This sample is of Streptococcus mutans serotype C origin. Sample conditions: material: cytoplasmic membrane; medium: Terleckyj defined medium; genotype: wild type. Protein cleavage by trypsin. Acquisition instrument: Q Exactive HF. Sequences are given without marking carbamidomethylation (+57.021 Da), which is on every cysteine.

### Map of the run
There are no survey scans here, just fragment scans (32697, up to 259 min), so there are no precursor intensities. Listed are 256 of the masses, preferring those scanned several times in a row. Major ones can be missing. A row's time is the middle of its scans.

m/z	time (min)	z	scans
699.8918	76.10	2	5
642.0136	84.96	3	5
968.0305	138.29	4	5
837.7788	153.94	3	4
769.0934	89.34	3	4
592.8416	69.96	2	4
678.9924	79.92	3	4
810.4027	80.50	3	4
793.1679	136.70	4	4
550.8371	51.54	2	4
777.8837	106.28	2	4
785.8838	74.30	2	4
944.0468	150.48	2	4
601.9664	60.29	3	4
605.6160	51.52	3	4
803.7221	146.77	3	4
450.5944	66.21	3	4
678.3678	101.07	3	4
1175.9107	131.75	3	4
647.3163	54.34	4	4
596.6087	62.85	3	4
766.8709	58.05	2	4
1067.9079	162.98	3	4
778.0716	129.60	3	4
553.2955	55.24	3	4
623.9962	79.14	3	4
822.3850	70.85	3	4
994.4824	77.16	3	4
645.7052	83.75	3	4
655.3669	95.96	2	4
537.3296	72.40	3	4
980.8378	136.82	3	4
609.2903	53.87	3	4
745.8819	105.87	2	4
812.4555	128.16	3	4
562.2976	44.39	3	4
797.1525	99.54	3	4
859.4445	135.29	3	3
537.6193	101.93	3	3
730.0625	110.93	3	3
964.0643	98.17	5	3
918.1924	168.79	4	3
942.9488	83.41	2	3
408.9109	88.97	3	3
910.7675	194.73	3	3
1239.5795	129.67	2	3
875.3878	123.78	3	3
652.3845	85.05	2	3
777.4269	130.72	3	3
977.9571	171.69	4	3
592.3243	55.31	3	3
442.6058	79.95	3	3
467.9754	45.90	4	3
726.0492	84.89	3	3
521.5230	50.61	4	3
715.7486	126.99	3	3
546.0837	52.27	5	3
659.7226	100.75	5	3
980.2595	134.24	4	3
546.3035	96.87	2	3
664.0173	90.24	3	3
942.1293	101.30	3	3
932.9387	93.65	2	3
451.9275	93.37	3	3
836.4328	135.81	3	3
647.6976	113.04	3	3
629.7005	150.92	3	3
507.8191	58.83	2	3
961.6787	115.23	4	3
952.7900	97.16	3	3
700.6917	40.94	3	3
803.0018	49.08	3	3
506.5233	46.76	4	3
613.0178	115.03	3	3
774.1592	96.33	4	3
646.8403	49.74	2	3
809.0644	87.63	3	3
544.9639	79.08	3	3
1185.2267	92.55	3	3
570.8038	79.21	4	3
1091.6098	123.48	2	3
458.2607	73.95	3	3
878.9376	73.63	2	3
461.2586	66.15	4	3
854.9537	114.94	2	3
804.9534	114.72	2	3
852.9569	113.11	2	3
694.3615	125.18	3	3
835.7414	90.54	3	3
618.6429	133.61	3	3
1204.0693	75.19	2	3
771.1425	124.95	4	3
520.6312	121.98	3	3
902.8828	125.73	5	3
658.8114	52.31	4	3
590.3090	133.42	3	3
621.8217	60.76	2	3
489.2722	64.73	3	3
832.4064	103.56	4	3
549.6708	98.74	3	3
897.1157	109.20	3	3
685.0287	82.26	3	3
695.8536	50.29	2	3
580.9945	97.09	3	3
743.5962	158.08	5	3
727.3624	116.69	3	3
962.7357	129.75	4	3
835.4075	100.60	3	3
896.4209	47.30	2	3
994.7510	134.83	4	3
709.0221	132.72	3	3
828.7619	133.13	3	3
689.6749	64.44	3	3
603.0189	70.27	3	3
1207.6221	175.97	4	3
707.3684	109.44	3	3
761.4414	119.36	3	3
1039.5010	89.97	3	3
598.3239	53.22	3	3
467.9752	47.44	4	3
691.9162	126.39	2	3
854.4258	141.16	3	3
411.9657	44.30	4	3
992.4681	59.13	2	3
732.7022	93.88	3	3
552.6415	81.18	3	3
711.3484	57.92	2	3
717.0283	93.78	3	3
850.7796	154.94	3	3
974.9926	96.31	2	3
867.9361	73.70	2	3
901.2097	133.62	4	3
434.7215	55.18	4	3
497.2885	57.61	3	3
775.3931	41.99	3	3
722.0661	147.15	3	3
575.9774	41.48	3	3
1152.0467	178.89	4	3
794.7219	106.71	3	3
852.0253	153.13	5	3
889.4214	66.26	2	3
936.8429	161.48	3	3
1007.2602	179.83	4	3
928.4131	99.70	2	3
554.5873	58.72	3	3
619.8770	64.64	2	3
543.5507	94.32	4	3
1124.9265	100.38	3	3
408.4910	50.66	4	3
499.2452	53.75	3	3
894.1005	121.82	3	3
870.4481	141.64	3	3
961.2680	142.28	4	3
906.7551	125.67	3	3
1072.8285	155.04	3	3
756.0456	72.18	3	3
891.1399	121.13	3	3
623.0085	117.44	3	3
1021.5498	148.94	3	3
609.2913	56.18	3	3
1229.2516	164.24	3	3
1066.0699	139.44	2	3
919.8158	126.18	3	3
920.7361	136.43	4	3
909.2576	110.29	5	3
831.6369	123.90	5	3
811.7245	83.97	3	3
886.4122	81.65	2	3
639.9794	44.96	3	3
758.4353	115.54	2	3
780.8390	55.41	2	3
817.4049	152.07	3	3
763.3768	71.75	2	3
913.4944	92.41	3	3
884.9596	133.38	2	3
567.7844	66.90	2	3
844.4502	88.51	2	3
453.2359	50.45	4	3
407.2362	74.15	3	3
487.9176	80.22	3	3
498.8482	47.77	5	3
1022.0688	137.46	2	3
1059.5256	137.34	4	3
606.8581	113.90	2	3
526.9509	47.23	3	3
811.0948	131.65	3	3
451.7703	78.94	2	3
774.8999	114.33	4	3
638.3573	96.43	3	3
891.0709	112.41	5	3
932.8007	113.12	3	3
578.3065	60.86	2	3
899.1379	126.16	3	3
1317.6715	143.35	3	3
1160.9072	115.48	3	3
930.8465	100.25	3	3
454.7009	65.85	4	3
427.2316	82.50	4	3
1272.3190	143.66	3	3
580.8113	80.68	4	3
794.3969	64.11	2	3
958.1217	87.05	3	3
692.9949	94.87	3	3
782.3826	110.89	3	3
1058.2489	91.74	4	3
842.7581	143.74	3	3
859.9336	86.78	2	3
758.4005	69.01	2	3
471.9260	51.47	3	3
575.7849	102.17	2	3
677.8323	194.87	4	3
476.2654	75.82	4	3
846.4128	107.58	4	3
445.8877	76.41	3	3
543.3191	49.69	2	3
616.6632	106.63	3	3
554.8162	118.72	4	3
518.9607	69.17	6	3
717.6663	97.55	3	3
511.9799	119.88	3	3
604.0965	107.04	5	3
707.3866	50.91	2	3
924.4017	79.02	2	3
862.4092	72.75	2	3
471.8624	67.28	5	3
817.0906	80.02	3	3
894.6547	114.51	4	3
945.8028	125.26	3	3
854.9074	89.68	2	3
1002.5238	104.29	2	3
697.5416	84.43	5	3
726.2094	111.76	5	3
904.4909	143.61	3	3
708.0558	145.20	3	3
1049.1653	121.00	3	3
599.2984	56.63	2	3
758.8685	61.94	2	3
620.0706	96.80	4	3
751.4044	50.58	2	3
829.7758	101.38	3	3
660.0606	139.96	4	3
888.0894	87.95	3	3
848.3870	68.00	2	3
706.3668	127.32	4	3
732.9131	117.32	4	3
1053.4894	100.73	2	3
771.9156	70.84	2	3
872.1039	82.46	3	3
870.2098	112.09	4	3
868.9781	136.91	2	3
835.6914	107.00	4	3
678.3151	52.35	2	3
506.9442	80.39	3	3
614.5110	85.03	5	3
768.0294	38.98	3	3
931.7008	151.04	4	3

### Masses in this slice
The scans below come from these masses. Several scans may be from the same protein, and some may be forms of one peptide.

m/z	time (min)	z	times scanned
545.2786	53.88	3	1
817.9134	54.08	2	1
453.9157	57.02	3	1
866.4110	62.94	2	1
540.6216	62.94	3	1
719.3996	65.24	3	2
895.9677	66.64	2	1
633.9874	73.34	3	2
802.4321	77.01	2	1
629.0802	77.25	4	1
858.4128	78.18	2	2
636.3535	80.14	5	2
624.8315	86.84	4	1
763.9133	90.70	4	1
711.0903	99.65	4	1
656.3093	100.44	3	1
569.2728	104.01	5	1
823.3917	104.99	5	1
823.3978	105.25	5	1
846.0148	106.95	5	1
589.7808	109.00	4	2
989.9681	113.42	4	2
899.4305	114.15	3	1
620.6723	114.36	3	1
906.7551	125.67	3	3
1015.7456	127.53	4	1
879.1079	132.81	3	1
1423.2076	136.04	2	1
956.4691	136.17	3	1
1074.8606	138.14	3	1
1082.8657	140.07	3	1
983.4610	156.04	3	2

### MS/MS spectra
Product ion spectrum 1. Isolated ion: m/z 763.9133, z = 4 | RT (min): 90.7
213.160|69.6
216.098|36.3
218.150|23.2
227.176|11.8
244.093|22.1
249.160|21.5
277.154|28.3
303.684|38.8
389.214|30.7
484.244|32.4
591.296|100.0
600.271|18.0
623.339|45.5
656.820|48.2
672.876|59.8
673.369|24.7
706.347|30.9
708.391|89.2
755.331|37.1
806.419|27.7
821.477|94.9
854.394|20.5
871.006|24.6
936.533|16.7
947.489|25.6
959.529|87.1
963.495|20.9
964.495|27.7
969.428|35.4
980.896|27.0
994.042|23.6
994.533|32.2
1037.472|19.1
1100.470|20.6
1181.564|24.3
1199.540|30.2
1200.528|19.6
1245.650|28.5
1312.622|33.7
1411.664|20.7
Candidate: IVTDKASHDVDMVILAVGFRPNTALGNAK, 90%
From: NADH oxidase (Q54453)
Fragment assignments: 591.296 is b11++, 821.477 is y16++, 708.391 is y14++, 213.160 is b2, 672.876 is y13++, 656.820 is b12++, 623.339 is y12++, 216.098 is internal NT, 1312.622 is b12, 484.244 is b9++, 706.347 is b13++, 389.214 is y4, 1245.650 is y12, 947.489 is y27+++, 871.006 is y17++, 1181.564 is b11, 994.042 is y19++, 218.150 is y2, 1411.664 is b13, 936.533 is y18++, 227.176 is internal IL

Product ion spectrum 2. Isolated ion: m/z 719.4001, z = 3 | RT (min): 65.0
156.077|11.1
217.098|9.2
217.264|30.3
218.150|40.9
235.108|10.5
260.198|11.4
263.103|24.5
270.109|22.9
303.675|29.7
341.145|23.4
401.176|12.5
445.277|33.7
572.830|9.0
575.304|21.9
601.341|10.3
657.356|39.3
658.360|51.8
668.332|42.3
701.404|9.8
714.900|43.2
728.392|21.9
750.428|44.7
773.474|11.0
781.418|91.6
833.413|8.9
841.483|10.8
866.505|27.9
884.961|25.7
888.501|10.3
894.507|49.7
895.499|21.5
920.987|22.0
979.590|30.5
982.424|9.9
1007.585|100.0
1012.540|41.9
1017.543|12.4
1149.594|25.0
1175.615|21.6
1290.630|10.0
Candidate: REDGPLIILHGNLAPDGAVAK, 99%
From: Dihydroxy-acid dehydratase (ilvD, Q8DRT7)
Fragment assignments: 1007.585 is b9, 781.418 is b7, 658.360 is b12++, 894.507 is b8, 750.428 is b14++, 714.900 is b13++, 668.332 is b6, 1012.540 is y11, 218.150 is y2, 657.356 is y7, 445.277 is y5, 979.590 is a9, 866.505 is a8, 884.961 is b17++, 1149.594 is y12, 341.145 is internal APDG, 270.109 is internal DGP, 728.392 is y8, 575.304 is y12++, 401.176 is b3, 841.483 is y9, 601.341 is b11++, 572.830 is b10++

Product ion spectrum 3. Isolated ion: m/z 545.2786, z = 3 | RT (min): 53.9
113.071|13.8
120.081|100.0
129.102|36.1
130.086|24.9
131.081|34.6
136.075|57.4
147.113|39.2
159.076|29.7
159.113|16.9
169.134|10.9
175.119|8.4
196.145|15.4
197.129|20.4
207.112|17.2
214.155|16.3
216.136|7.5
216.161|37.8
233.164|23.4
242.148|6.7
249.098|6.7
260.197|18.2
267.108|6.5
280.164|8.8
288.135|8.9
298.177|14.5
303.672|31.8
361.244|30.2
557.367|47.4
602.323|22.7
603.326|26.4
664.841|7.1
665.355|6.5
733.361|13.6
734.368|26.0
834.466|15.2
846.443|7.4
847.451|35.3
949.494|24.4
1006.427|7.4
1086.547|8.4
Candidate: ASFIEHDNYPVTLK, 99%
From: NADH oxidase (Q54453)
Fragment assignments: 120.081 is Imm-F, 136.075 is Imm-Y, 557.367 is y5, 147.113 is y1, 129.102 is y1-H2O, 131.081 is a2, 361.244 is y3, 159.076 is b2, 130.086 is y1-NH3, 949.494 is y8, 197.129 is internal PV, 260.197 is y2, 834.466 is y7, 298.177 is internal PVT, 169.134 is internal PV-CO, 288.135 is b3-H2O, 280.164 is internal PVT-H2O, 1086.547 is y9, 664.841 is y11++, 249.098 is internal EH-H2O, 267.108 is internal EH

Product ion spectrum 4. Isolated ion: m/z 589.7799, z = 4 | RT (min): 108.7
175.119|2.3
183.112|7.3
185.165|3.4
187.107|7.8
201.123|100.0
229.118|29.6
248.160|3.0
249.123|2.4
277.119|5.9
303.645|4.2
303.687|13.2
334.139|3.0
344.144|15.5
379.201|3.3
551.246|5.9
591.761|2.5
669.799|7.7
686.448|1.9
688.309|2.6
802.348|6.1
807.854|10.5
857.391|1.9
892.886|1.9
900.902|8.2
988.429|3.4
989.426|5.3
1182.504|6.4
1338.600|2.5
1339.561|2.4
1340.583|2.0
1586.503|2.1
Candidate: DIDLVSVFEGVGHWNHGDMTK, 99%
From: Dihydroxy-acid dehydratase (ilvD, Q8DRT7)
Fragment assignments: 201.123 is a2, 229.118 is b2, 344.144 is b3, 807.854 is y14++, 900.902 is y16++, 187.107 is internal VS, 669.799 is y12++, 1182.504 is y10, 802.348 is y7, 277.119 is internal FE, 551.246 is y5, 988.429 is y8, 379.201 is y3, 248.160 is y2, 334.139 is internal FEG, 688.309 is y6, 591.761 is y10++, 1338.600 is y12, 249.123 is internal FE-CO, 857.391 is y15++

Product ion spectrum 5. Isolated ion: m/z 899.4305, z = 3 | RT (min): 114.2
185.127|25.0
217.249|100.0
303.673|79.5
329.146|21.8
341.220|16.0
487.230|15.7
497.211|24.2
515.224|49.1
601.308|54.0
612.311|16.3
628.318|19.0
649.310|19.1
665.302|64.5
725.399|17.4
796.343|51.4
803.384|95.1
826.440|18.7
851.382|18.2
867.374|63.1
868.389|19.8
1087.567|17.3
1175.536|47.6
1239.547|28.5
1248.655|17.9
Candidate: EAGAWPVQFGTITVSDGIAMGTQGM(ox)R, 50% or EAGAWPVQFGTITVSDGIAM(ox)GTQGMR, 10%
Too few site-determining ions to place the modification firmly.
From: Dihydroxy-acid dehydratase (ilvD, Q8DRT7), if the peptide is right
Fragment assignments (top candidate): 803.384 is y8-CH4SO, 665.302 is y6, 867.374 is y8, 601.308 is y6-CH4SO, 796.343 is y7, 515.224 is b5, 1239.547 is y12, 497.211 is b5-H2O, 329.146 is b4, 487.230 is a5

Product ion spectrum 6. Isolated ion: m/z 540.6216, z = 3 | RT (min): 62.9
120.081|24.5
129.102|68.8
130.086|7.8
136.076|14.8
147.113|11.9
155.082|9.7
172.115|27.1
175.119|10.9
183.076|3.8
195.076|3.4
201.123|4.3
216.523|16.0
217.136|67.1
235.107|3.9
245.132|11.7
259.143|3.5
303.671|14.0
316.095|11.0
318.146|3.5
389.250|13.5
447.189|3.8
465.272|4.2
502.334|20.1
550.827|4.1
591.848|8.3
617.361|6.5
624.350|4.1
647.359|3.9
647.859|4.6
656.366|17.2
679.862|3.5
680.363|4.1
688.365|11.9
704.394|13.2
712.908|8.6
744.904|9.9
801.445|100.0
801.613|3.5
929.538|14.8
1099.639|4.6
Candidate: MLEM(ox)GLKPSDILTR, 99%
From: Dihydroxy-acid dehydratase (ilvD, Q8DRT7)
Fragment assignments: 801.445 is y7, 217.136 is a2, 502.334 is y4, 656.366 is y12-CH4SO++, 929.538 is y8, 389.250 is y3, 704.394 is y6, 688.365 is y12++, 245.132 is b2, 175.119 is y1, 744.904 is y13++, 712.908 is y13-CH4SO++, 617.361 is y5, 1099.639 is y10, 465.272 is y8++, 447.189 is internal LEM(ox)G, 259.143 is y2-NH3, 318.146 is internal M(ox)GL

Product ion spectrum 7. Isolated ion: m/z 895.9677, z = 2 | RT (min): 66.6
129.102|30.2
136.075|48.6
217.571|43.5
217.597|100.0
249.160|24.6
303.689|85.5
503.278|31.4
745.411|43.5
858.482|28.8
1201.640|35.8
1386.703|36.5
Candidate: LYQNAEDVINKLQDK, 90%
From: NADH oxidase (Q54453)
Fragment assignments: 136.075 is Imm-Y, 745.411 is y6, 1386.703 is y12, 1201.640 is y10, 503.278 is y4, 129.102 is y1-H2O, 249.160 is a2

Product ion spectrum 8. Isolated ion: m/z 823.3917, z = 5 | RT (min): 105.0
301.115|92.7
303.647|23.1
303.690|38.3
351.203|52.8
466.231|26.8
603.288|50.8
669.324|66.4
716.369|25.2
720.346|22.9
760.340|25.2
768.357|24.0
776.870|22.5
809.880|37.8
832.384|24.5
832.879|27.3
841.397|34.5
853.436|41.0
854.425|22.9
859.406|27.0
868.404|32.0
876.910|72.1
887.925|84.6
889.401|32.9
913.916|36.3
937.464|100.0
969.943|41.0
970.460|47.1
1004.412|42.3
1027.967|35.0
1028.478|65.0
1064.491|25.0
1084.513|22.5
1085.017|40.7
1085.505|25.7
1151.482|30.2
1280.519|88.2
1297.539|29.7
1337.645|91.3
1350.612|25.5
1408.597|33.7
Candidate: RATGMQDEDFEKPIVGVISTWAENTPCNIHLHDFGK, 99%
From: Dihydroxy-acid dehydratase (ilvD, Q8DRT7)
Fragment assignments: 937.464 is b17++, 1337.645 is y11, 1280.519 is b11, 887.925 is b16++, 876.910 is y15++, 669.324 is y11++, 351.203 is y3, 603.288 is y5, 1004.412 is b9, 853.436 is y7, 969.943 is y16++, 809.880 is b14++, 841.397 is y14++, 1408.597 is b12, 868.404 is y15-NH3++, 1151.482 is b10, 832.879 is y14-NH3++, 859.406 is b15++, 466.231 is y4, 716.369 is y6, 760.340 is b7, 832.384 is y14-H2O++, 768.357 is y13-NH3++, 854.425 is b23+++, 776.870 is y13++

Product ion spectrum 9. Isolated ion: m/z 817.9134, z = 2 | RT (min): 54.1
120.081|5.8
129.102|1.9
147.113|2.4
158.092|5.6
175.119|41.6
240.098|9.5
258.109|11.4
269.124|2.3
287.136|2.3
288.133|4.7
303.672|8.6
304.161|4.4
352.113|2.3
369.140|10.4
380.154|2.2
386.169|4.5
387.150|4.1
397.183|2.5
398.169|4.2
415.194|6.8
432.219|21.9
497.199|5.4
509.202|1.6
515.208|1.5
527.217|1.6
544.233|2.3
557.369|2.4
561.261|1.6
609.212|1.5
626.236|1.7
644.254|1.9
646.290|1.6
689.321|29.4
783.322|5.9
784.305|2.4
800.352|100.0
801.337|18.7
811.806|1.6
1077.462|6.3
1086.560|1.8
Candidate: none found

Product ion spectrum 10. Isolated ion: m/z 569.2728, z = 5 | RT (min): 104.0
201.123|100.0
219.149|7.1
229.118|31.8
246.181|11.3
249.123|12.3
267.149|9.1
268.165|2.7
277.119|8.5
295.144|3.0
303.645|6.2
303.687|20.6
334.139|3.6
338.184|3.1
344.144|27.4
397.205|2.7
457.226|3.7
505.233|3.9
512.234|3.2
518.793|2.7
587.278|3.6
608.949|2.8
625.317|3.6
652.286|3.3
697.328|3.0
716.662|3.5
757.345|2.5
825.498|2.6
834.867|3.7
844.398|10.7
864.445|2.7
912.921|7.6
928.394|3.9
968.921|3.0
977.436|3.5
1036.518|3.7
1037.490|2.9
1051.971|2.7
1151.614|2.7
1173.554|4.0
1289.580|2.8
Relative to scan 4, the neutral mass is about 486.24 Da heavier. The peaks in common include that scan's b2 and b3. Shifted by that mass, divided by the ion's charge: that scan's y10++ to 834.867 (y14++ here), y12++ to 912.921 (y16++ here).
Candidate: DIDLVSVFEGVGHWN(deam)HGDMTKEEVK, 85%
From: Dihydroxy-acid dehydratase (ilvD, Q8DRT7)
Fragment assignments: 201.123 is a2, 229.118 is b2, 344.144 is b3, 249.123 is internal FE-CO, 246.181 is y2, 277.119 is internal FE, 912.921 is y16++, 1173.554 is y10, 457.226 is b4, 834.867 is y14++, 334.139 is internal FEG, 587.278 is y10++, 625.317 is b6-H2O, 977.436 is y17++, 968.921 is y17-NH3++, 608.949 is y16+++, 864.445 is y7

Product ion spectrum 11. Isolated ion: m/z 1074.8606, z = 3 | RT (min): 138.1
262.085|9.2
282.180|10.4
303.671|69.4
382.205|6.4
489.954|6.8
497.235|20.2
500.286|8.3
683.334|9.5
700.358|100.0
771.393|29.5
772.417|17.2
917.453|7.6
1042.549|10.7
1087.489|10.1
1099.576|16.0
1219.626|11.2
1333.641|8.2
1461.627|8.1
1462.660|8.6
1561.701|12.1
Candidate: NM(ox)PGSVIAMANMDIPAIFAYGGTIAPGNLDGK, 40% or NMPGSVIAM(ox)ANMDIPAIFAYGGTIAPGNLDGK, 10% or NMPGSVIAMANM(ox)DIPAIFAYGGTIAPGNLDGK, 10%
Too few site-determining ions to place the modification firmly.
From: Dihydroxy-acid dehydratase (ilvD, Q8DRT7), if the peptide is right
Fragment assignments (top candidate): 700.358 is y7, 771.393 is y8, 497.235 is internal PGNLD, 1099.576 is y12, 1042.549 is y11, 282.180 is internal IPA, 683.334 is y7-NH3, 262.085 is b2, 500.286 is internal PAIFA, 1461.627 is b14, 382.205 is internal PGNL

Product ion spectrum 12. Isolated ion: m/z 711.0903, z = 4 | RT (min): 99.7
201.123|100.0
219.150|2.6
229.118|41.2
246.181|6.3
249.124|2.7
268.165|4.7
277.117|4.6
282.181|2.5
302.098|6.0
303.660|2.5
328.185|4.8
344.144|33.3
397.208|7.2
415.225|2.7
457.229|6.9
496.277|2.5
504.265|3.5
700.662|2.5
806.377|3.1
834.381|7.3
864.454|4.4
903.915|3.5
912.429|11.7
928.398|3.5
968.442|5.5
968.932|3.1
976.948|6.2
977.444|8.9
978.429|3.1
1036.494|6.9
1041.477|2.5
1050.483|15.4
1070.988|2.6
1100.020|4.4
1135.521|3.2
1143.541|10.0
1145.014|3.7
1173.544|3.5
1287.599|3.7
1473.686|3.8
Relative to scan 10, this peptide measures about 1.00 Da lighter. The peaks in common include scan 10's b2, b3, b4, y2, y7 and y10. Moved by the same mass, divided by the ion's charge: scan 10's y14++ to 834.381, y16++ to 912.429, y17++ to 976.948.
Candidate: DIDLVSVFEGVGHWNHGDMTKEEVK, 99%
From: Dihydroxy-acid dehydratase (ilvD, Q8DRT7)
Fragment assignments: 201.123 is a2, 229.118 is b2, 344.144 is b3, 1050.483 is y18++, 912.429 is y16++, 1143.541 is y20++, 977.444 is y17++ isotope, 834.381 is y14++, 1036.494 is y9, 457.229 is b4, 246.181 is y2, 976.948 is y17++, 968.442 is y17-NH3++, 328.185 is internal DLV, 277.117 is internal FE, 1100.020 is y19++, 864.454 is y7, 1473.686 is y12, 1287.599 is y11, 903.915 is y16-NH3++, 504.265 is y4, 1173.544 is y10, 249.124 is internal FE-CO, 1041.477 is y18-H2O++, 700.662 is y18+++

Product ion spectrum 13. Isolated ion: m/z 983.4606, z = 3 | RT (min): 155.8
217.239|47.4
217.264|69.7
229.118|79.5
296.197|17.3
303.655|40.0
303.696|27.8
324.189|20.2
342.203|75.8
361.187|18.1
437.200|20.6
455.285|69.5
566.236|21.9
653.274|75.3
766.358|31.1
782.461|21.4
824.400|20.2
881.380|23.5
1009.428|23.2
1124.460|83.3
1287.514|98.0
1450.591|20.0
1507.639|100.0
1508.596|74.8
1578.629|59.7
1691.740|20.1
Candidate: EVILIDVVDTCLAGYYDQDLSEMMR, 99%
From: NADH oxidase (Q54453)
Fragment assignments: 1507.639 is y12, 1287.514 is y10, 1124.460 is y9, 229.118 is b2, 342.203 is b3, 653.274 is y5, 455.285 is b4, 1578.629 is y13, 766.358 is y6, 881.380 is y7, 1009.428 is y8, 566.236 is y4, 782.461 is b7, 437.200 is y3, 324.189 is b3-H2O, 1691.740 is y14, 1450.591 is y11

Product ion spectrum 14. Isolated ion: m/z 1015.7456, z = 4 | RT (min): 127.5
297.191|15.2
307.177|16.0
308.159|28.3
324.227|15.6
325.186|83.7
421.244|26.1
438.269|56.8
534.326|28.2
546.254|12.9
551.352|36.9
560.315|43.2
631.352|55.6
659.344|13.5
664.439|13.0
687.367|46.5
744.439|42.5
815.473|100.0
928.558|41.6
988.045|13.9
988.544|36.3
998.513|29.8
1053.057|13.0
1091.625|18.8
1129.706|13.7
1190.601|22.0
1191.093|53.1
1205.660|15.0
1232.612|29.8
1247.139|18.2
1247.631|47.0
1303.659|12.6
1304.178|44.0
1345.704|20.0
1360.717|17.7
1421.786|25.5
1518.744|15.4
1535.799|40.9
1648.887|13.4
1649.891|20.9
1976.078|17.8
Candidate: KQETSIPDVYAIGDCATVYDNAINDTNYIALASNALR, 90%
From: NADH oxidase (Q54453)
Fragment assignments: 815.473 is y8, 631.352 is y6, 687.367 is b6, 560.315 is y5, 744.439 is y7, 928.558 is y9, 1535.799 is y14, 1232.612 is b11, 998.513 is b9, 1649.891 is y15 isotope, 1345.704 is b12, 1091.625 is y10, 307.177 is y6-H2O++, 1518.744 is y14-NH3, 1205.660 is y11, 659.344 is internal PDVYAI, 1648.887 is y15, 546.254 is internal PDVYA

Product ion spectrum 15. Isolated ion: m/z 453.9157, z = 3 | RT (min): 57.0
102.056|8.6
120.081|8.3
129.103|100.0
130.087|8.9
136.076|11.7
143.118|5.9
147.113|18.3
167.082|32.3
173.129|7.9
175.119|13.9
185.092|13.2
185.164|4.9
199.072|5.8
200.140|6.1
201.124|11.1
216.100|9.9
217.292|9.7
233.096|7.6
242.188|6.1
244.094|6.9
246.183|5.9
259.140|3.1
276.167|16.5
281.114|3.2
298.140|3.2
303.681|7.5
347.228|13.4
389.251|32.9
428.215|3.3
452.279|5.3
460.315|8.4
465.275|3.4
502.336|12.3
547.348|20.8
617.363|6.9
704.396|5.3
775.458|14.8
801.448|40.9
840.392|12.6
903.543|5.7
Against scan 6, this peptide measures about 260.12 Da lighter. Shared peaks include scan 6's y1, y3, y4, y5, y6, y7 and y8++.
Candidate: EMGLKPSDILTR, 99%
From: Dihydroxy-acid dehydratase (ilvD, Q8DRT7)
Fragment assignments: 801.448 is y7, 389.251 is y3, 276.167 is y2, 175.119 is y1, 840.392 is b8-H2O, 502.336 is y4, 102.056 is a1, 233.096 is a2, 617.363 is y5, 704.396 is y6, 465.275 is y8++, 428.215 is internal KPSD, 259.140 is y2-NH3

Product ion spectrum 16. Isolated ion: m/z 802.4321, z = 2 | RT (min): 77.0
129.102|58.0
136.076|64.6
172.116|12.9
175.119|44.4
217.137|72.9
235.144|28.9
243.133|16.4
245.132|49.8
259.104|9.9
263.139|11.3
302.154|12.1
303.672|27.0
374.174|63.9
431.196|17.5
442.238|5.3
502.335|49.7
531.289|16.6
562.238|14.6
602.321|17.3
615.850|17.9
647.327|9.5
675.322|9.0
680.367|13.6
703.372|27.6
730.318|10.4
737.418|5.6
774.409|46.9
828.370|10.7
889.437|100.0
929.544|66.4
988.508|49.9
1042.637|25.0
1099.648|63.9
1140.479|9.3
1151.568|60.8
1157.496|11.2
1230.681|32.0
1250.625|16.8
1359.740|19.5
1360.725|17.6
Compared with scan 6, this peptide measures about 15.99 Da lighter. Shared peaks include that scan's b2, y1, y4, y8 and y10. Moved by the same mass, divided by the ion's charge: that scan's y12++ to 680.367.
Candidate: MLEMGLKPSDILTR, 99%
From: Dihydroxy-acid dehydratase (ilvD, Q8DRT7)
Fragment assignments: 217.137 is a2, 929.544 is y8, 1099.648 is y10, 374.174 is b3, 245.132 is b2, 502.335 is y4, 175.119 is y1, 1230.681 is y11, 1042.637 is y9, 1359.740 is y12, 615.850 is y11++, 431.196 is internal LEMG, 243.133 is internal LE, 562.238 is b5, 680.367 is y12++, 302.154 is internal MGL, 647.327 is a6, 675.322 is b6
Probable second peptide in the scan: SGNPSMGVGAGNGAVYVDATANLER/3 at m/z 803.05, with 259.104 is b3, 531.289 is y4, 703.372 is y6, 730.318 is b8, 774.409 is y7, 889.437 is y8, 988.508 is y9, 1151.568 is y10, 1157.496 is b14

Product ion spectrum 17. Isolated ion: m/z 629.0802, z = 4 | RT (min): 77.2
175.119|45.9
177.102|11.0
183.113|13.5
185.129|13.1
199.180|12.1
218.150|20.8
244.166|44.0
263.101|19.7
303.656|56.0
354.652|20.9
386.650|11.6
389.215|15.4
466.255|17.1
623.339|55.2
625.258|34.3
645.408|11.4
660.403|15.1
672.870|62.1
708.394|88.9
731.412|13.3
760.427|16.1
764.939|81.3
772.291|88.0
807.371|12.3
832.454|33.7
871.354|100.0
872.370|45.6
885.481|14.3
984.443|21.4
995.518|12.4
Candidate: ASHDVDM(ox)VILAVGFRPNTALGNAK via the M+1 peak, 90%
From: NADH oxidase (Q54453)
Fragment assignments: 871.354 is b8, 708.394 is y14++, 772.291 is b7, 764.939 is y15++, 672.870 is y13++, 623.339 is y12++, 625.258 is b6, 984.443 is b9, 218.150 is y2, 389.215 is y4, 885.481 is y9, 185.129 is internal LA, 386.650 is b7++

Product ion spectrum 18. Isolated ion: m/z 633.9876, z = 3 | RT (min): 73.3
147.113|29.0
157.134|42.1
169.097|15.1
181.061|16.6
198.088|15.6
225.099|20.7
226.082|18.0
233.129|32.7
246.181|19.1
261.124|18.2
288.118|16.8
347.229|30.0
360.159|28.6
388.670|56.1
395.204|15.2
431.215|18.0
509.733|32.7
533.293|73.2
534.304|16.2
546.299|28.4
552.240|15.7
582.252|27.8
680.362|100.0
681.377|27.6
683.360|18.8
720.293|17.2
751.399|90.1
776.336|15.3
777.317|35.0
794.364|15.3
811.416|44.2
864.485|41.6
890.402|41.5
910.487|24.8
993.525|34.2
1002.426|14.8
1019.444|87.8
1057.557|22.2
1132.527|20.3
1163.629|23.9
Candidate: QNLEDHGIELAFGETVK, 99%
From: NADH oxidase (Q54453)
Fragment assignments: 680.362 is y6, 751.399 is y7, 1019.444 is b9-NH3, 533.293 is y5, 388.670 is b7-H2O++, 864.485 is y8, 890.402 is b8-NH3, 777.317 is b7-NH3, 993.525 is y9, 509.733 is b9-H2O++, 347.229 is y3, 147.113 is y1, 360.159 is b6-H2O++, 582.252 is b5-H2O, 1163.629 is y11, 225.099 is b2-H2O, 1132.527 is b10-NH3, 246.181 is y2, 226.082 is b2-NH3, 720.293 is b6-NH3, 288.118 is internal GET, 776.336 is b7-H2O

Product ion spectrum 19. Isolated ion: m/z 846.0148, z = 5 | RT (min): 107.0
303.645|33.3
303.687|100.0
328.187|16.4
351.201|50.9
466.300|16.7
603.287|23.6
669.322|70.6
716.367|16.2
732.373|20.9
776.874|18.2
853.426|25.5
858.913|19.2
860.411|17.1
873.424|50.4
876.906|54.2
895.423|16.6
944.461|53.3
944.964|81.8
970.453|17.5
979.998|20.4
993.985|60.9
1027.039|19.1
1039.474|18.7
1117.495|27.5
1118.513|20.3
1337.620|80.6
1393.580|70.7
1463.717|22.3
Relative to scan 8, this peptide measures about 113.12 Da heavier. Recurring here: scan 8's y3, y5, y6, y7, y11, y11++, y13++ and y15++. Moved by the same mass, divided by the ion's charge: that scan's b16++ to 944.461 (b17++ here).
Candidate: LRATGMQDEDFEKPIVGVISTWAENTPCNIHLHDFGK, 90%
From: Dihydroxy-acid dehydratase (ilvD, Q8DRT7)
Fragment assignments: 944.964 is b17++ isotope, 1337.620 is y11, 1393.580 is b12, 669.322 is y11++, 993.985 is b18++, 876.906 is y15++, 944.461 is b17++, 351.201 is y3, 873.424 is b8, 1117.495 is b10, 853.426 is y7, 603.287 is y5, 776.874 is y13++, 466.300 is internal PIVGV, 716.367 is y6

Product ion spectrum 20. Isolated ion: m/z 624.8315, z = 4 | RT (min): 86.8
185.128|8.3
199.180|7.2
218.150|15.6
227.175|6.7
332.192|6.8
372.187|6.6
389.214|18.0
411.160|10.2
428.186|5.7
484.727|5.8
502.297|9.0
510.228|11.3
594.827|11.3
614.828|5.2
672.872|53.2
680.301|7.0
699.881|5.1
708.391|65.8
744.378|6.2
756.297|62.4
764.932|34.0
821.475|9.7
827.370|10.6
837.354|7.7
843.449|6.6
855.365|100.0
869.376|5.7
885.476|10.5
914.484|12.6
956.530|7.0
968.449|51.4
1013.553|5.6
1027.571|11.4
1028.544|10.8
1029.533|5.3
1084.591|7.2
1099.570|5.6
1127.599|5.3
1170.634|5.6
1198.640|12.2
Compared with scan 1, this peptide measures about 556.33 Da lighter. The peaks in common include scan 1's y2, y4, y13++, y14++ and y16++. Moved by the same mass, divided by the ion's charge: that scan's b12 to 756.297 (b7 here), b13++ to 428.186 (b8++ here).
Candidate: ASHDVDMVILAVGFRPNTALGNAK, 99%
From: NADH oxidase (Q54453)
Fragment assignments: 855.365 is b8, 708.391 is y14++, 756.297 is b7, 672.872 is y13++, 968.449 is b9, 764.932 is y15++, 389.214 is y4, 218.150 is y2, 510.228 is b5, 594.827 is y11++, 827.370 is a8, 885.476 is y9, 411.160 is b4, 821.475 is y16++, 502.297 is y5, 185.128 is internal LA, 837.354 is b8-H2O, 199.180 is internal IL-CO, 332.192 is y3, 227.175 is internal IL, 372.187 is y4-NH3, 484.727 is b9++, 428.186 is b8++, 1170.634 is y11-H2O, 614.828 is y12-NH3++, 699.881 is y14-NH3++

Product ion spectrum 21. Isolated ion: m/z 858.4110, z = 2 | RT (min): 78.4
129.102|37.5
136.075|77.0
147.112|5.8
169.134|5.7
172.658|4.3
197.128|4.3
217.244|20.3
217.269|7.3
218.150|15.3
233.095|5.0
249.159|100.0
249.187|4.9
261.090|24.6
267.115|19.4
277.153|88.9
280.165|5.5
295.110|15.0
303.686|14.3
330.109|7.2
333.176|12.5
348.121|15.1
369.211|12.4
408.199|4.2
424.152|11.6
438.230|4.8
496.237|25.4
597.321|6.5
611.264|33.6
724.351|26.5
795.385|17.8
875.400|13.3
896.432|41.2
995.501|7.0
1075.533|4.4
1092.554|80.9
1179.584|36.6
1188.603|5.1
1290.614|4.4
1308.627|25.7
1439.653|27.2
Candidate: IYMESPVTAIDYDAK, 99%
From: NADH oxidase (Q54453)
Fragment assignments: 249.159 is a2, 277.153 is b2, 1092.554 is y10, 136.075 is Imm-Y, 896.432 is y8, 129.102 is y1-H2O, 1179.584 is y11, 611.264 is y5, 724.351 is y6, 1308.627 is y12, 496.237 is y4, 261.090 is internal ME, 267.115 is internal YM-CO, 795.385 is y7, 218.150 is y2, 348.121 is internal MES, 295.110 is internal YM, 333.176 is y3, 369.211 is internal PVTA, 424.152 is internal YME, 330.109 is internal MES-H2O, 995.501 is y9, 597.321 is internal PVTAID, 147.112 is y1, 169.134 is internal PV-CO, 233.095 is internal ME-CO, 1075.533 is y10-NH3, 1290.614 is y12-H2O, 197.128 is internal PV

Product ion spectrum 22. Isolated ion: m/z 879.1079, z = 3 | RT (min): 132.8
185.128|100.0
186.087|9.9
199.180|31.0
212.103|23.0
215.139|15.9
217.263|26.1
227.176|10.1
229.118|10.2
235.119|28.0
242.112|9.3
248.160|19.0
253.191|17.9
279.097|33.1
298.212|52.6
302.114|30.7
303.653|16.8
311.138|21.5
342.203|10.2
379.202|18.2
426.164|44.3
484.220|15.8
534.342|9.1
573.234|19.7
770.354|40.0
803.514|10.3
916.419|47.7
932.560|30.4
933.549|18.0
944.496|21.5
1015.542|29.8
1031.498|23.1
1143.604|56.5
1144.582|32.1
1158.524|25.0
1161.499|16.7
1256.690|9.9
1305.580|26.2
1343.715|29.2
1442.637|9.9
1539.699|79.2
Candidate: LALLDYFFLPHFNQPYNYMTK, 90%
From: NADH oxidase (Q54453)
Fragment assignments: 185.128 is b2, 1539.699 is y12, 298.212 is b3, 916.419 is y7, 426.164 is internal DYF, 770.354 is y12++, 1305.580 is y10, 1158.524 is y9, 573.234 is internal DYFF, 248.160 is y2, 379.202 is y3, 342.203 is internal LLD, 1442.637 is y11
Probable second peptide in the scan: WDISIQADLVEEIAR/2 at m/z 879.46, with 302.114 is b2, 944.496 is y8, 1015.542 is y9, 1143.604 is y10, 1256.690 is y11, 1343.715 is y12

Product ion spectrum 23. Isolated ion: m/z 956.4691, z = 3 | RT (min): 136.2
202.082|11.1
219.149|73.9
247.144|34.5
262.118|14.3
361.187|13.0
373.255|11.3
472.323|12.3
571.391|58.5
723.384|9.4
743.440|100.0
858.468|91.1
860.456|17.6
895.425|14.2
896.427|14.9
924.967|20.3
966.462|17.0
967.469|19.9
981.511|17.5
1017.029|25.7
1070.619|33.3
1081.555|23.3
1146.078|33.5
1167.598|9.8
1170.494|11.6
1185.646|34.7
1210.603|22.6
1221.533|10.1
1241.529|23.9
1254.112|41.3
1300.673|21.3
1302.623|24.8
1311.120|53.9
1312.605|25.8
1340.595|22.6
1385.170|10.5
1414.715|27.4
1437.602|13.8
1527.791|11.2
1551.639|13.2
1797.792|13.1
Candidate: VFNSEEEAIEAVLNDDIVDGDVVVVR + a sodium ion in place of a proton (+21.982 Da) (site open), 90%
From: Dihydroxy-acid dehydratase (ilvD, Q8DRT7)
Fragment assignments: 743.440 is y7, 858.468 is y8, 219.149 is a2, 571.391 is y5, 1311.120 is y24++, 1254.112 is y23++, 1185.646 is y11, 247.144 is b2, 1146.078 is y21++, 1070.619 is y10, 1414.715 is y13, 1312.605 is a12, 1017.029 is y19++, 1302.623 is y24-NH3++, 1241.529 is b11, 1081.555 is y20++, 1210.603 is y22++, 1340.595 is b12, 1300.673 is y12, 924.967 is y17++, 981.511 is y18++, 262.118 is internal FN, 1797.792 is b16, 361.187 is b3, 472.323 is y4, 1170.494 is b10, 373.255 is y3, 1527.791 is y14, 202.082 is internal NS

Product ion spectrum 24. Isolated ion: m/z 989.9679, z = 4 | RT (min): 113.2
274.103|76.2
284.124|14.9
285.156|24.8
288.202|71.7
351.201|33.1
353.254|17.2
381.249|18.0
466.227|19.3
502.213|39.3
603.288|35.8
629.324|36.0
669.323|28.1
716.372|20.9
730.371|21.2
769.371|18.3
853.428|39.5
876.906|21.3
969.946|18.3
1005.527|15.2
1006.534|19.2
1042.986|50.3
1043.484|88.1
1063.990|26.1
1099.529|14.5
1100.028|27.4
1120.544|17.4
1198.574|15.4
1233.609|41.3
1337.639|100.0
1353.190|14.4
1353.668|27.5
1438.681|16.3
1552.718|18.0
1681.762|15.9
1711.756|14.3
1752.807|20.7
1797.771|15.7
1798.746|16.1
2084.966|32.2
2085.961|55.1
Relative to scan 8, this peptide measures about 156.08 Da lighter. Shared peaks include that scan's y4, y5, y6, y7, y11, y11++, y15++ and y16++.
Candidate: ATGMQDEDFEKPIVGVISTWAENTPCNIHLHDFGK, 90%
From: Dihydroxy-acid dehydratase (ilvD, Q8DRT7)
Fragment assignments: 1337.639 is y11, 853.428 is y7, 603.288 is y5, 351.201 is y3, 669.323 is y11++, 1063.990 is y18++, 876.906 is y15++, 716.372 is y6, 1752.807 is y15, 466.227 is y4, 969.946 is y16++, 1552.718 is y13, 1438.681 is y12, 1681.762 is y14, 1198.574 is y21++

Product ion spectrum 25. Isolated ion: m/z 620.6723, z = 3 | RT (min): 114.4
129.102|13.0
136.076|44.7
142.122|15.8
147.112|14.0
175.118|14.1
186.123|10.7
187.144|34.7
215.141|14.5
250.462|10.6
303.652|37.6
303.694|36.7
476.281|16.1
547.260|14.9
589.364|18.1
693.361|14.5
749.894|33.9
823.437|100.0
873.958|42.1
Candidate: TIFEHIREFVEPSKK, 60%
From: YolD-like family protein (IGS65_004245, A0AAX1K5C8), if the peptide is right
Fragment assignments: 823.437 is y13++, 187.144 is a2, 749.894 is b12++, 215.141 is b2, 147.112 is y1, 129.102 is y1-H2O

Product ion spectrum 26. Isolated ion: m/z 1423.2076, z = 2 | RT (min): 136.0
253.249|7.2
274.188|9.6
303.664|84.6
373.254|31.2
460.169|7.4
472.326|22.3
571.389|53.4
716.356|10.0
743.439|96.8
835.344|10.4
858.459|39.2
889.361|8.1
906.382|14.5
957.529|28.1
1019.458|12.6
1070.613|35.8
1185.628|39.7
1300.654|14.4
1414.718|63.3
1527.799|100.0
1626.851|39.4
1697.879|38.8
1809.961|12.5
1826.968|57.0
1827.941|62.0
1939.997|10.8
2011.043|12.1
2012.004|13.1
Relative to scan 23, the neutral mass is about 21.98 Da lighter. Shared peaks include that scan's y5, y7, y8, y10, y11, y12, y13 and y14.
Candidate: VFNSEEEAIEAVLNDDIVDGDVVVVR, 99%
From: Dihydroxy-acid dehydratase (ilvD, Q8DRT7)
Fragment assignments: 1527.799 is y14, 743.439 is y7, 1414.718 is y13, 1826.968 is y17, 571.389 is y5, 1185.628 is y11, 1626.851 is y15, 858.459 is y8, 1697.879 is y16, 1070.613 is y10, 373.254 is y3, 957.529 is y9, 472.326 is y4, 906.382 is b8, 1300.654 is y12, 1019.458 is b9, 2011.043 is y19, 1939.997 is y18, 835.344 is b7, 274.188 is y2, 889.361 is b8-NH3

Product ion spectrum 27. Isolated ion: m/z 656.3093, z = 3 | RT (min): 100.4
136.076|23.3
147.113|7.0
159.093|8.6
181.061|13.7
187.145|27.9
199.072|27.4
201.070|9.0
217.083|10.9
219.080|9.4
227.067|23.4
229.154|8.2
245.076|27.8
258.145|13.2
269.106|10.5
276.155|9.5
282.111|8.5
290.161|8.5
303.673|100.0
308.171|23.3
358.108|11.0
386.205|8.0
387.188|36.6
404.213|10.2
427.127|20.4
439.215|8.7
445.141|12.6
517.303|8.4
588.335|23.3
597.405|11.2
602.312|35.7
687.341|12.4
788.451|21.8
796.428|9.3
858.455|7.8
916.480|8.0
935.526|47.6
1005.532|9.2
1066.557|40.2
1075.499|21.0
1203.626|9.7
Candidate: EDMSMGIHMFSLAIQEK, 99%
From: NADH oxidase (Q54453)
Fragment assignments: 935.526 is y8, 1066.557 is y9, 387.188 is y3-NH3, 602.312 is y10++, 245.076 is b2, 227.067 is b2-H2O, 308.171 is internal GIH, 588.335 is y5, 788.451 is y7, 258.145 is y2-H2O, 445.141 is b4-H2O, 358.108 is b3-H2O, 217.083 is a2, 269.106 is internal HM, 404.213 is y3, 1203.626 is y10, 276.155 is y2, 219.080 is internal MS, 201.070 is internal MS-H2O, 439.215 is internal MGIH, 517.303 is y4, 386.205 is y3-H2O, 147.113 is y1

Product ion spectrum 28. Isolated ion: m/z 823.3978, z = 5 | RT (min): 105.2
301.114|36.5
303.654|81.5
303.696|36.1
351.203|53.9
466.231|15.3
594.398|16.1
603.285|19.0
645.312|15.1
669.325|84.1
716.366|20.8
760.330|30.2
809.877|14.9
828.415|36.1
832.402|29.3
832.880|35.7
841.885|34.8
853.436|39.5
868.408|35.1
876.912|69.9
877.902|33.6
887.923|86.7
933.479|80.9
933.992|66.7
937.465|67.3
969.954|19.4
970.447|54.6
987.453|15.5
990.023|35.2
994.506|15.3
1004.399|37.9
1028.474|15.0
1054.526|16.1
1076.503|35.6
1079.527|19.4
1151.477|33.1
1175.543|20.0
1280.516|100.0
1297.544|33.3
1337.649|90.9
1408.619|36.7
The same precursor as scan 8 and at about the same time. Shared peaks include scan 8's y4, y5, y6, y7, y11, y11++, y15++ and y16++.
Candidate: RATGMQDEDFEKPIVGVISTWAENTPCNIHLHDFGK, 90%
From: Dihydroxy-acid dehydratase (ilvD, Q8DRT7)
Fragment assignments: 1280.516 is b11, 1337.649 is y11, 887.923 is b16++, 669.325 is y11++, 876.912 is y15++, 937.465 is b17++, 351.203 is y3, 853.436 is y7, 1004.399 is b9, 1408.619 is b12, 832.880 is y14-NH3++, 868.408 is y15-NH3++, 1151.477 is b10, 760.330 is b7, 832.402 is y22+++, 716.366 is y6, 1079.527 is b20-NH3++, 969.954 is y16++, 603.285 is y5, 466.231 is y4, 645.312 is b6, 809.877 is b14++

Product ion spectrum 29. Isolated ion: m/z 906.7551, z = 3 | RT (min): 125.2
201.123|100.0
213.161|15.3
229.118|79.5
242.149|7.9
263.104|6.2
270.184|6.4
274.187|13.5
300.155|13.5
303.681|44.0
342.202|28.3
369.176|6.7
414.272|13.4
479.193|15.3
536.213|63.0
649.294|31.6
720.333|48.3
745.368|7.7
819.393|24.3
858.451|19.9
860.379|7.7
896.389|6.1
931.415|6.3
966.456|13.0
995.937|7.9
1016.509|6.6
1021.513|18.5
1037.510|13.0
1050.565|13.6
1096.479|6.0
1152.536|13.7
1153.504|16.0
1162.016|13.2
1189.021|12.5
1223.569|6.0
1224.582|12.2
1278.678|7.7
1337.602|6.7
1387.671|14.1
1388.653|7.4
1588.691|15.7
Candidate: DIIADSIEAAMGGHNADAFVAIGGCDK, 99%
From: Dihydroxy-acid dehydratase (ilvD, Q8DRT7)
Fragment assignments: 201.123 is a2, 229.118 is b2, 536.213 is y5, 720.333 is y7, 649.294 is y6, 342.202 is b3, 819.393 is y8, 1153.504 is y23++, 1588.691 is y16, 479.193 is y4, 1152.536 is y11, 300.155 is internal IAD, 966.456 is y9, 1037.510 is y10, 1189.021 is y24++, 242.149 is internal AIG, 995.937 is y20++, 860.379 is y17++, 1337.602 is y13, 931.415 is y19++, 1223.569 is y12

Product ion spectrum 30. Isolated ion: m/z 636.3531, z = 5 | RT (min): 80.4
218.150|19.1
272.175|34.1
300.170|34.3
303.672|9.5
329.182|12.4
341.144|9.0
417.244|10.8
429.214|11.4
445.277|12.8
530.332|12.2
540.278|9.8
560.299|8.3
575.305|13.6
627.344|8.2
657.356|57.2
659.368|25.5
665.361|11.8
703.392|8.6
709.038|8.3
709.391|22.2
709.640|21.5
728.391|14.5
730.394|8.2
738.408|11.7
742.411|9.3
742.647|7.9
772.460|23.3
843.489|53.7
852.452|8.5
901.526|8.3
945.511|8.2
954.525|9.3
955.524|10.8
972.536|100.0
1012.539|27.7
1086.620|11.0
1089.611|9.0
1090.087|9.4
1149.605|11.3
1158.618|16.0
Against scan 2, the neutral mass is about 1021.55 Da heavier. Recurring here: that scan's y2, y5, y7, y8, y11, y12 and y12++.
Candidate: VIMPLENPKREDGPLIILHGNLAPDGAVAK, 90%
From: Dihydroxy-acid dehydratase (ilvD, Q8DRT7)
Fragment assignments: 657.356 is y7, 1012.539 is y11, 218.150 is y2, 728.391 is y8, 575.305 is y12++, 445.277 is y5, 329.182 is y7++, 665.361 is b6-H2O, 1149.605 is y12, 955.524 is y10, 954.525 is b27+++, 341.144 is internal ENP, 560.299 is y6, 945.511 is y27+++

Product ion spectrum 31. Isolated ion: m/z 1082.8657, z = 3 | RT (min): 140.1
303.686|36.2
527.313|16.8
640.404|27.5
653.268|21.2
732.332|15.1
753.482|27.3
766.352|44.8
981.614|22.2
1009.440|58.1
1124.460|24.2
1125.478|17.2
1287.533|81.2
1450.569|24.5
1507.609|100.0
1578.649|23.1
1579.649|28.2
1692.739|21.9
Relative to scan 13, the neutral mass is about 298.22 Da heavier. Recurring here: scan 13's y5, y6, y8, y9, y10, y11, y12 and y13. Moved by the same mass: that scan's b3 to 640.404 (b6 here).
Candidate: LGKEVILIDVVDTCLAGYYDQDLSEMMR, 90%
From: NADH oxidase (Q54453)
Fragment assignments: 1507.609 is y12, 1287.533 is y10, 1009.440 is y8, 766.352 is y6, 1579.649 is y13 isotope, 640.404 is b6, 753.482 is b7, 1450.569 is y11, 1124.460 is y9, 1578.649 is y13, 981.614 is b9, 653.268 is y5, 527.313 is b5

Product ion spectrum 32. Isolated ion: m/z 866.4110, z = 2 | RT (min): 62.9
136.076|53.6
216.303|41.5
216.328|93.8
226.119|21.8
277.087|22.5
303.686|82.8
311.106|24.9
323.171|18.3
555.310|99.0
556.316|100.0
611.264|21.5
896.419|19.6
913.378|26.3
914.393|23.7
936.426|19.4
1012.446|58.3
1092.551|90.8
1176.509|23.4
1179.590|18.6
Against scan 21, this peptide measures about 16.00 Da heavier. Shared peaks include scan 21's y5, y8, y10 and y11.
Candidate: IYM(ox)ESPVTAIDYDAK, 90%
From: NADH oxidase (Q54453)
Fragment assignments: 1092.551 is y10, 136.076 is Imm-Y, 611.264 is y5, 896.419 is y8, 1179.590 is y11

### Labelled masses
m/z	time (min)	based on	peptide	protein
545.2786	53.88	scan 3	ASFIEHDNYPVTLK	NADH oxidase (Q54453)
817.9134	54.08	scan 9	unassigned	-
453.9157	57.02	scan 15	EMGLKPSDILTR	ilvD
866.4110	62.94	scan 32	IYM(ox)ESPVTAIDYDAK	NADH oxidase (Q54453)
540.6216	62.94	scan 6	MLEM(ox)GLKPSDILTR	ilvD
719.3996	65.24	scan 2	REDGPLIILHGNLAPDGAVAK	ilvD
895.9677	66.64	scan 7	LYQNAEDVINKLQDK	NADH oxidase (Q54453)
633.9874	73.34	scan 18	QNLEDHGIELAFGETVK	NADH oxidase (Q54453)
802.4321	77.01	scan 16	MLEMGLKPSDILTR	ilvD
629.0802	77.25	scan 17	ASHDVDM(ox)VILAVGFRPNTALGNAK via the M+1 peak	NADH oxidase (Q54453)
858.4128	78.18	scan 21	IYMESPVTAIDYDAK	NADH oxidase (Q54453)
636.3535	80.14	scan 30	VIMPLENPKREDGPLIILHGNLAPDGAVAK	ilvD
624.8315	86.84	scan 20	ASHDVDMVILAVGFRPNTALGNAK	NADH oxidase (Q54453)
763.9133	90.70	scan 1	IVTDKASHDVDMVILAVGFRPNTALGNAK	NADH oxidase (Q54453)
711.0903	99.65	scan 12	DIDLVSVFEGVGHWNHGDMTKEEVK	ilvD
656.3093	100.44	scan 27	EDMSMGIHMFSLAIQEK	NADH oxidase (Q54453)
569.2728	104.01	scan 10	DIDLVSVFEGVGHWN(deam)HGDMTKEEVK	ilvD
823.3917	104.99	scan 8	RATGMQDEDFEKPIVGVISTWAENTPCNIHLHDFGK	ilvD
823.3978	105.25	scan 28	RATGMQDEDFEKPIVGVISTWAENTPCNIHLHDFGK	ilvD
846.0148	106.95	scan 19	LRATGMQDEDFEKPIVGVISTWAENTPCNIHLHDFGK	ilvD
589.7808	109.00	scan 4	DIDLVSVFEGVGHWNHGDMTK	ilvD
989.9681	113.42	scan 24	ATGMQDEDFEKPIVGVISTWAENTPCNIHLHDFGK	ilvD
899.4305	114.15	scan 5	EAGAWPVQFGTITVSDGIAMGTQGM(ox)R (uncertain)	ilvD, if the peptide is right
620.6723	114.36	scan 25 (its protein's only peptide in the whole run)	TIFEHIREFVEPSKK (uncertain)	YolD-like family protein (A0AAX1K5C8), if the peptide is right (rests on one peptide)
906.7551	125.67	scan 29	DIIADSIEAAMGGHNADAFVAIGGCDK	ilvD
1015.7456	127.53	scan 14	KQETSIPDVYAIGDCATVYDNAINDTNYIALASNALR	NADH oxidase (Q54453)
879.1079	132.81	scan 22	LALLDYFFLPHFNQPYNYMTK	NADH oxidase (Q54453)
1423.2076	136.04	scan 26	VFNSEEEAIEAVLNDDIVDGDVVVVR	ilvD
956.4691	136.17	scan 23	VFNSEEEAIEAVLNDDIVDGDVVVVR with a sodium ion in place of a proton (+21.982 Da); the site is not settled	ilvD
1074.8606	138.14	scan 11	NM(ox)PGSVIAMANMDIPAIFAYGGTIAPGNLDGK (only a guess)	ilvD, if the peptide is right
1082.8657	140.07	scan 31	LGKEVILIDVVDTCLAGYYDQDLSEMMR	NADH oxidase (Q54453)
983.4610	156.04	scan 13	EVILIDVVDTCLAGYYDQDLSEMMR	NADH oxidase (Q54453)

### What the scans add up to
- Scans 1, 3, 7, 13, 14, 17, 18, 20, 21, 22, 27, 31 and 32: 11 peptides of NADH oxidase (Q54453). These scans cover residues 75-89, 144-158, 184-228, 239-267, 281-317, 377-390, 409-425 and 431-451 of its 457 residues.
- Scans 2, 4, 6, 8, 10, 12, 15, 16, 19, 23, 24, 26, 28, 29 and 30: 11 peptides of Dihydroxy-acid dehydratase (ilvD, Q8DRT7). These scans cover residues 29-65, 105-131, 164-188, 248-261, 371-400 and 415-440 of its 571 residues. Scans 5 and 11 may belong here too.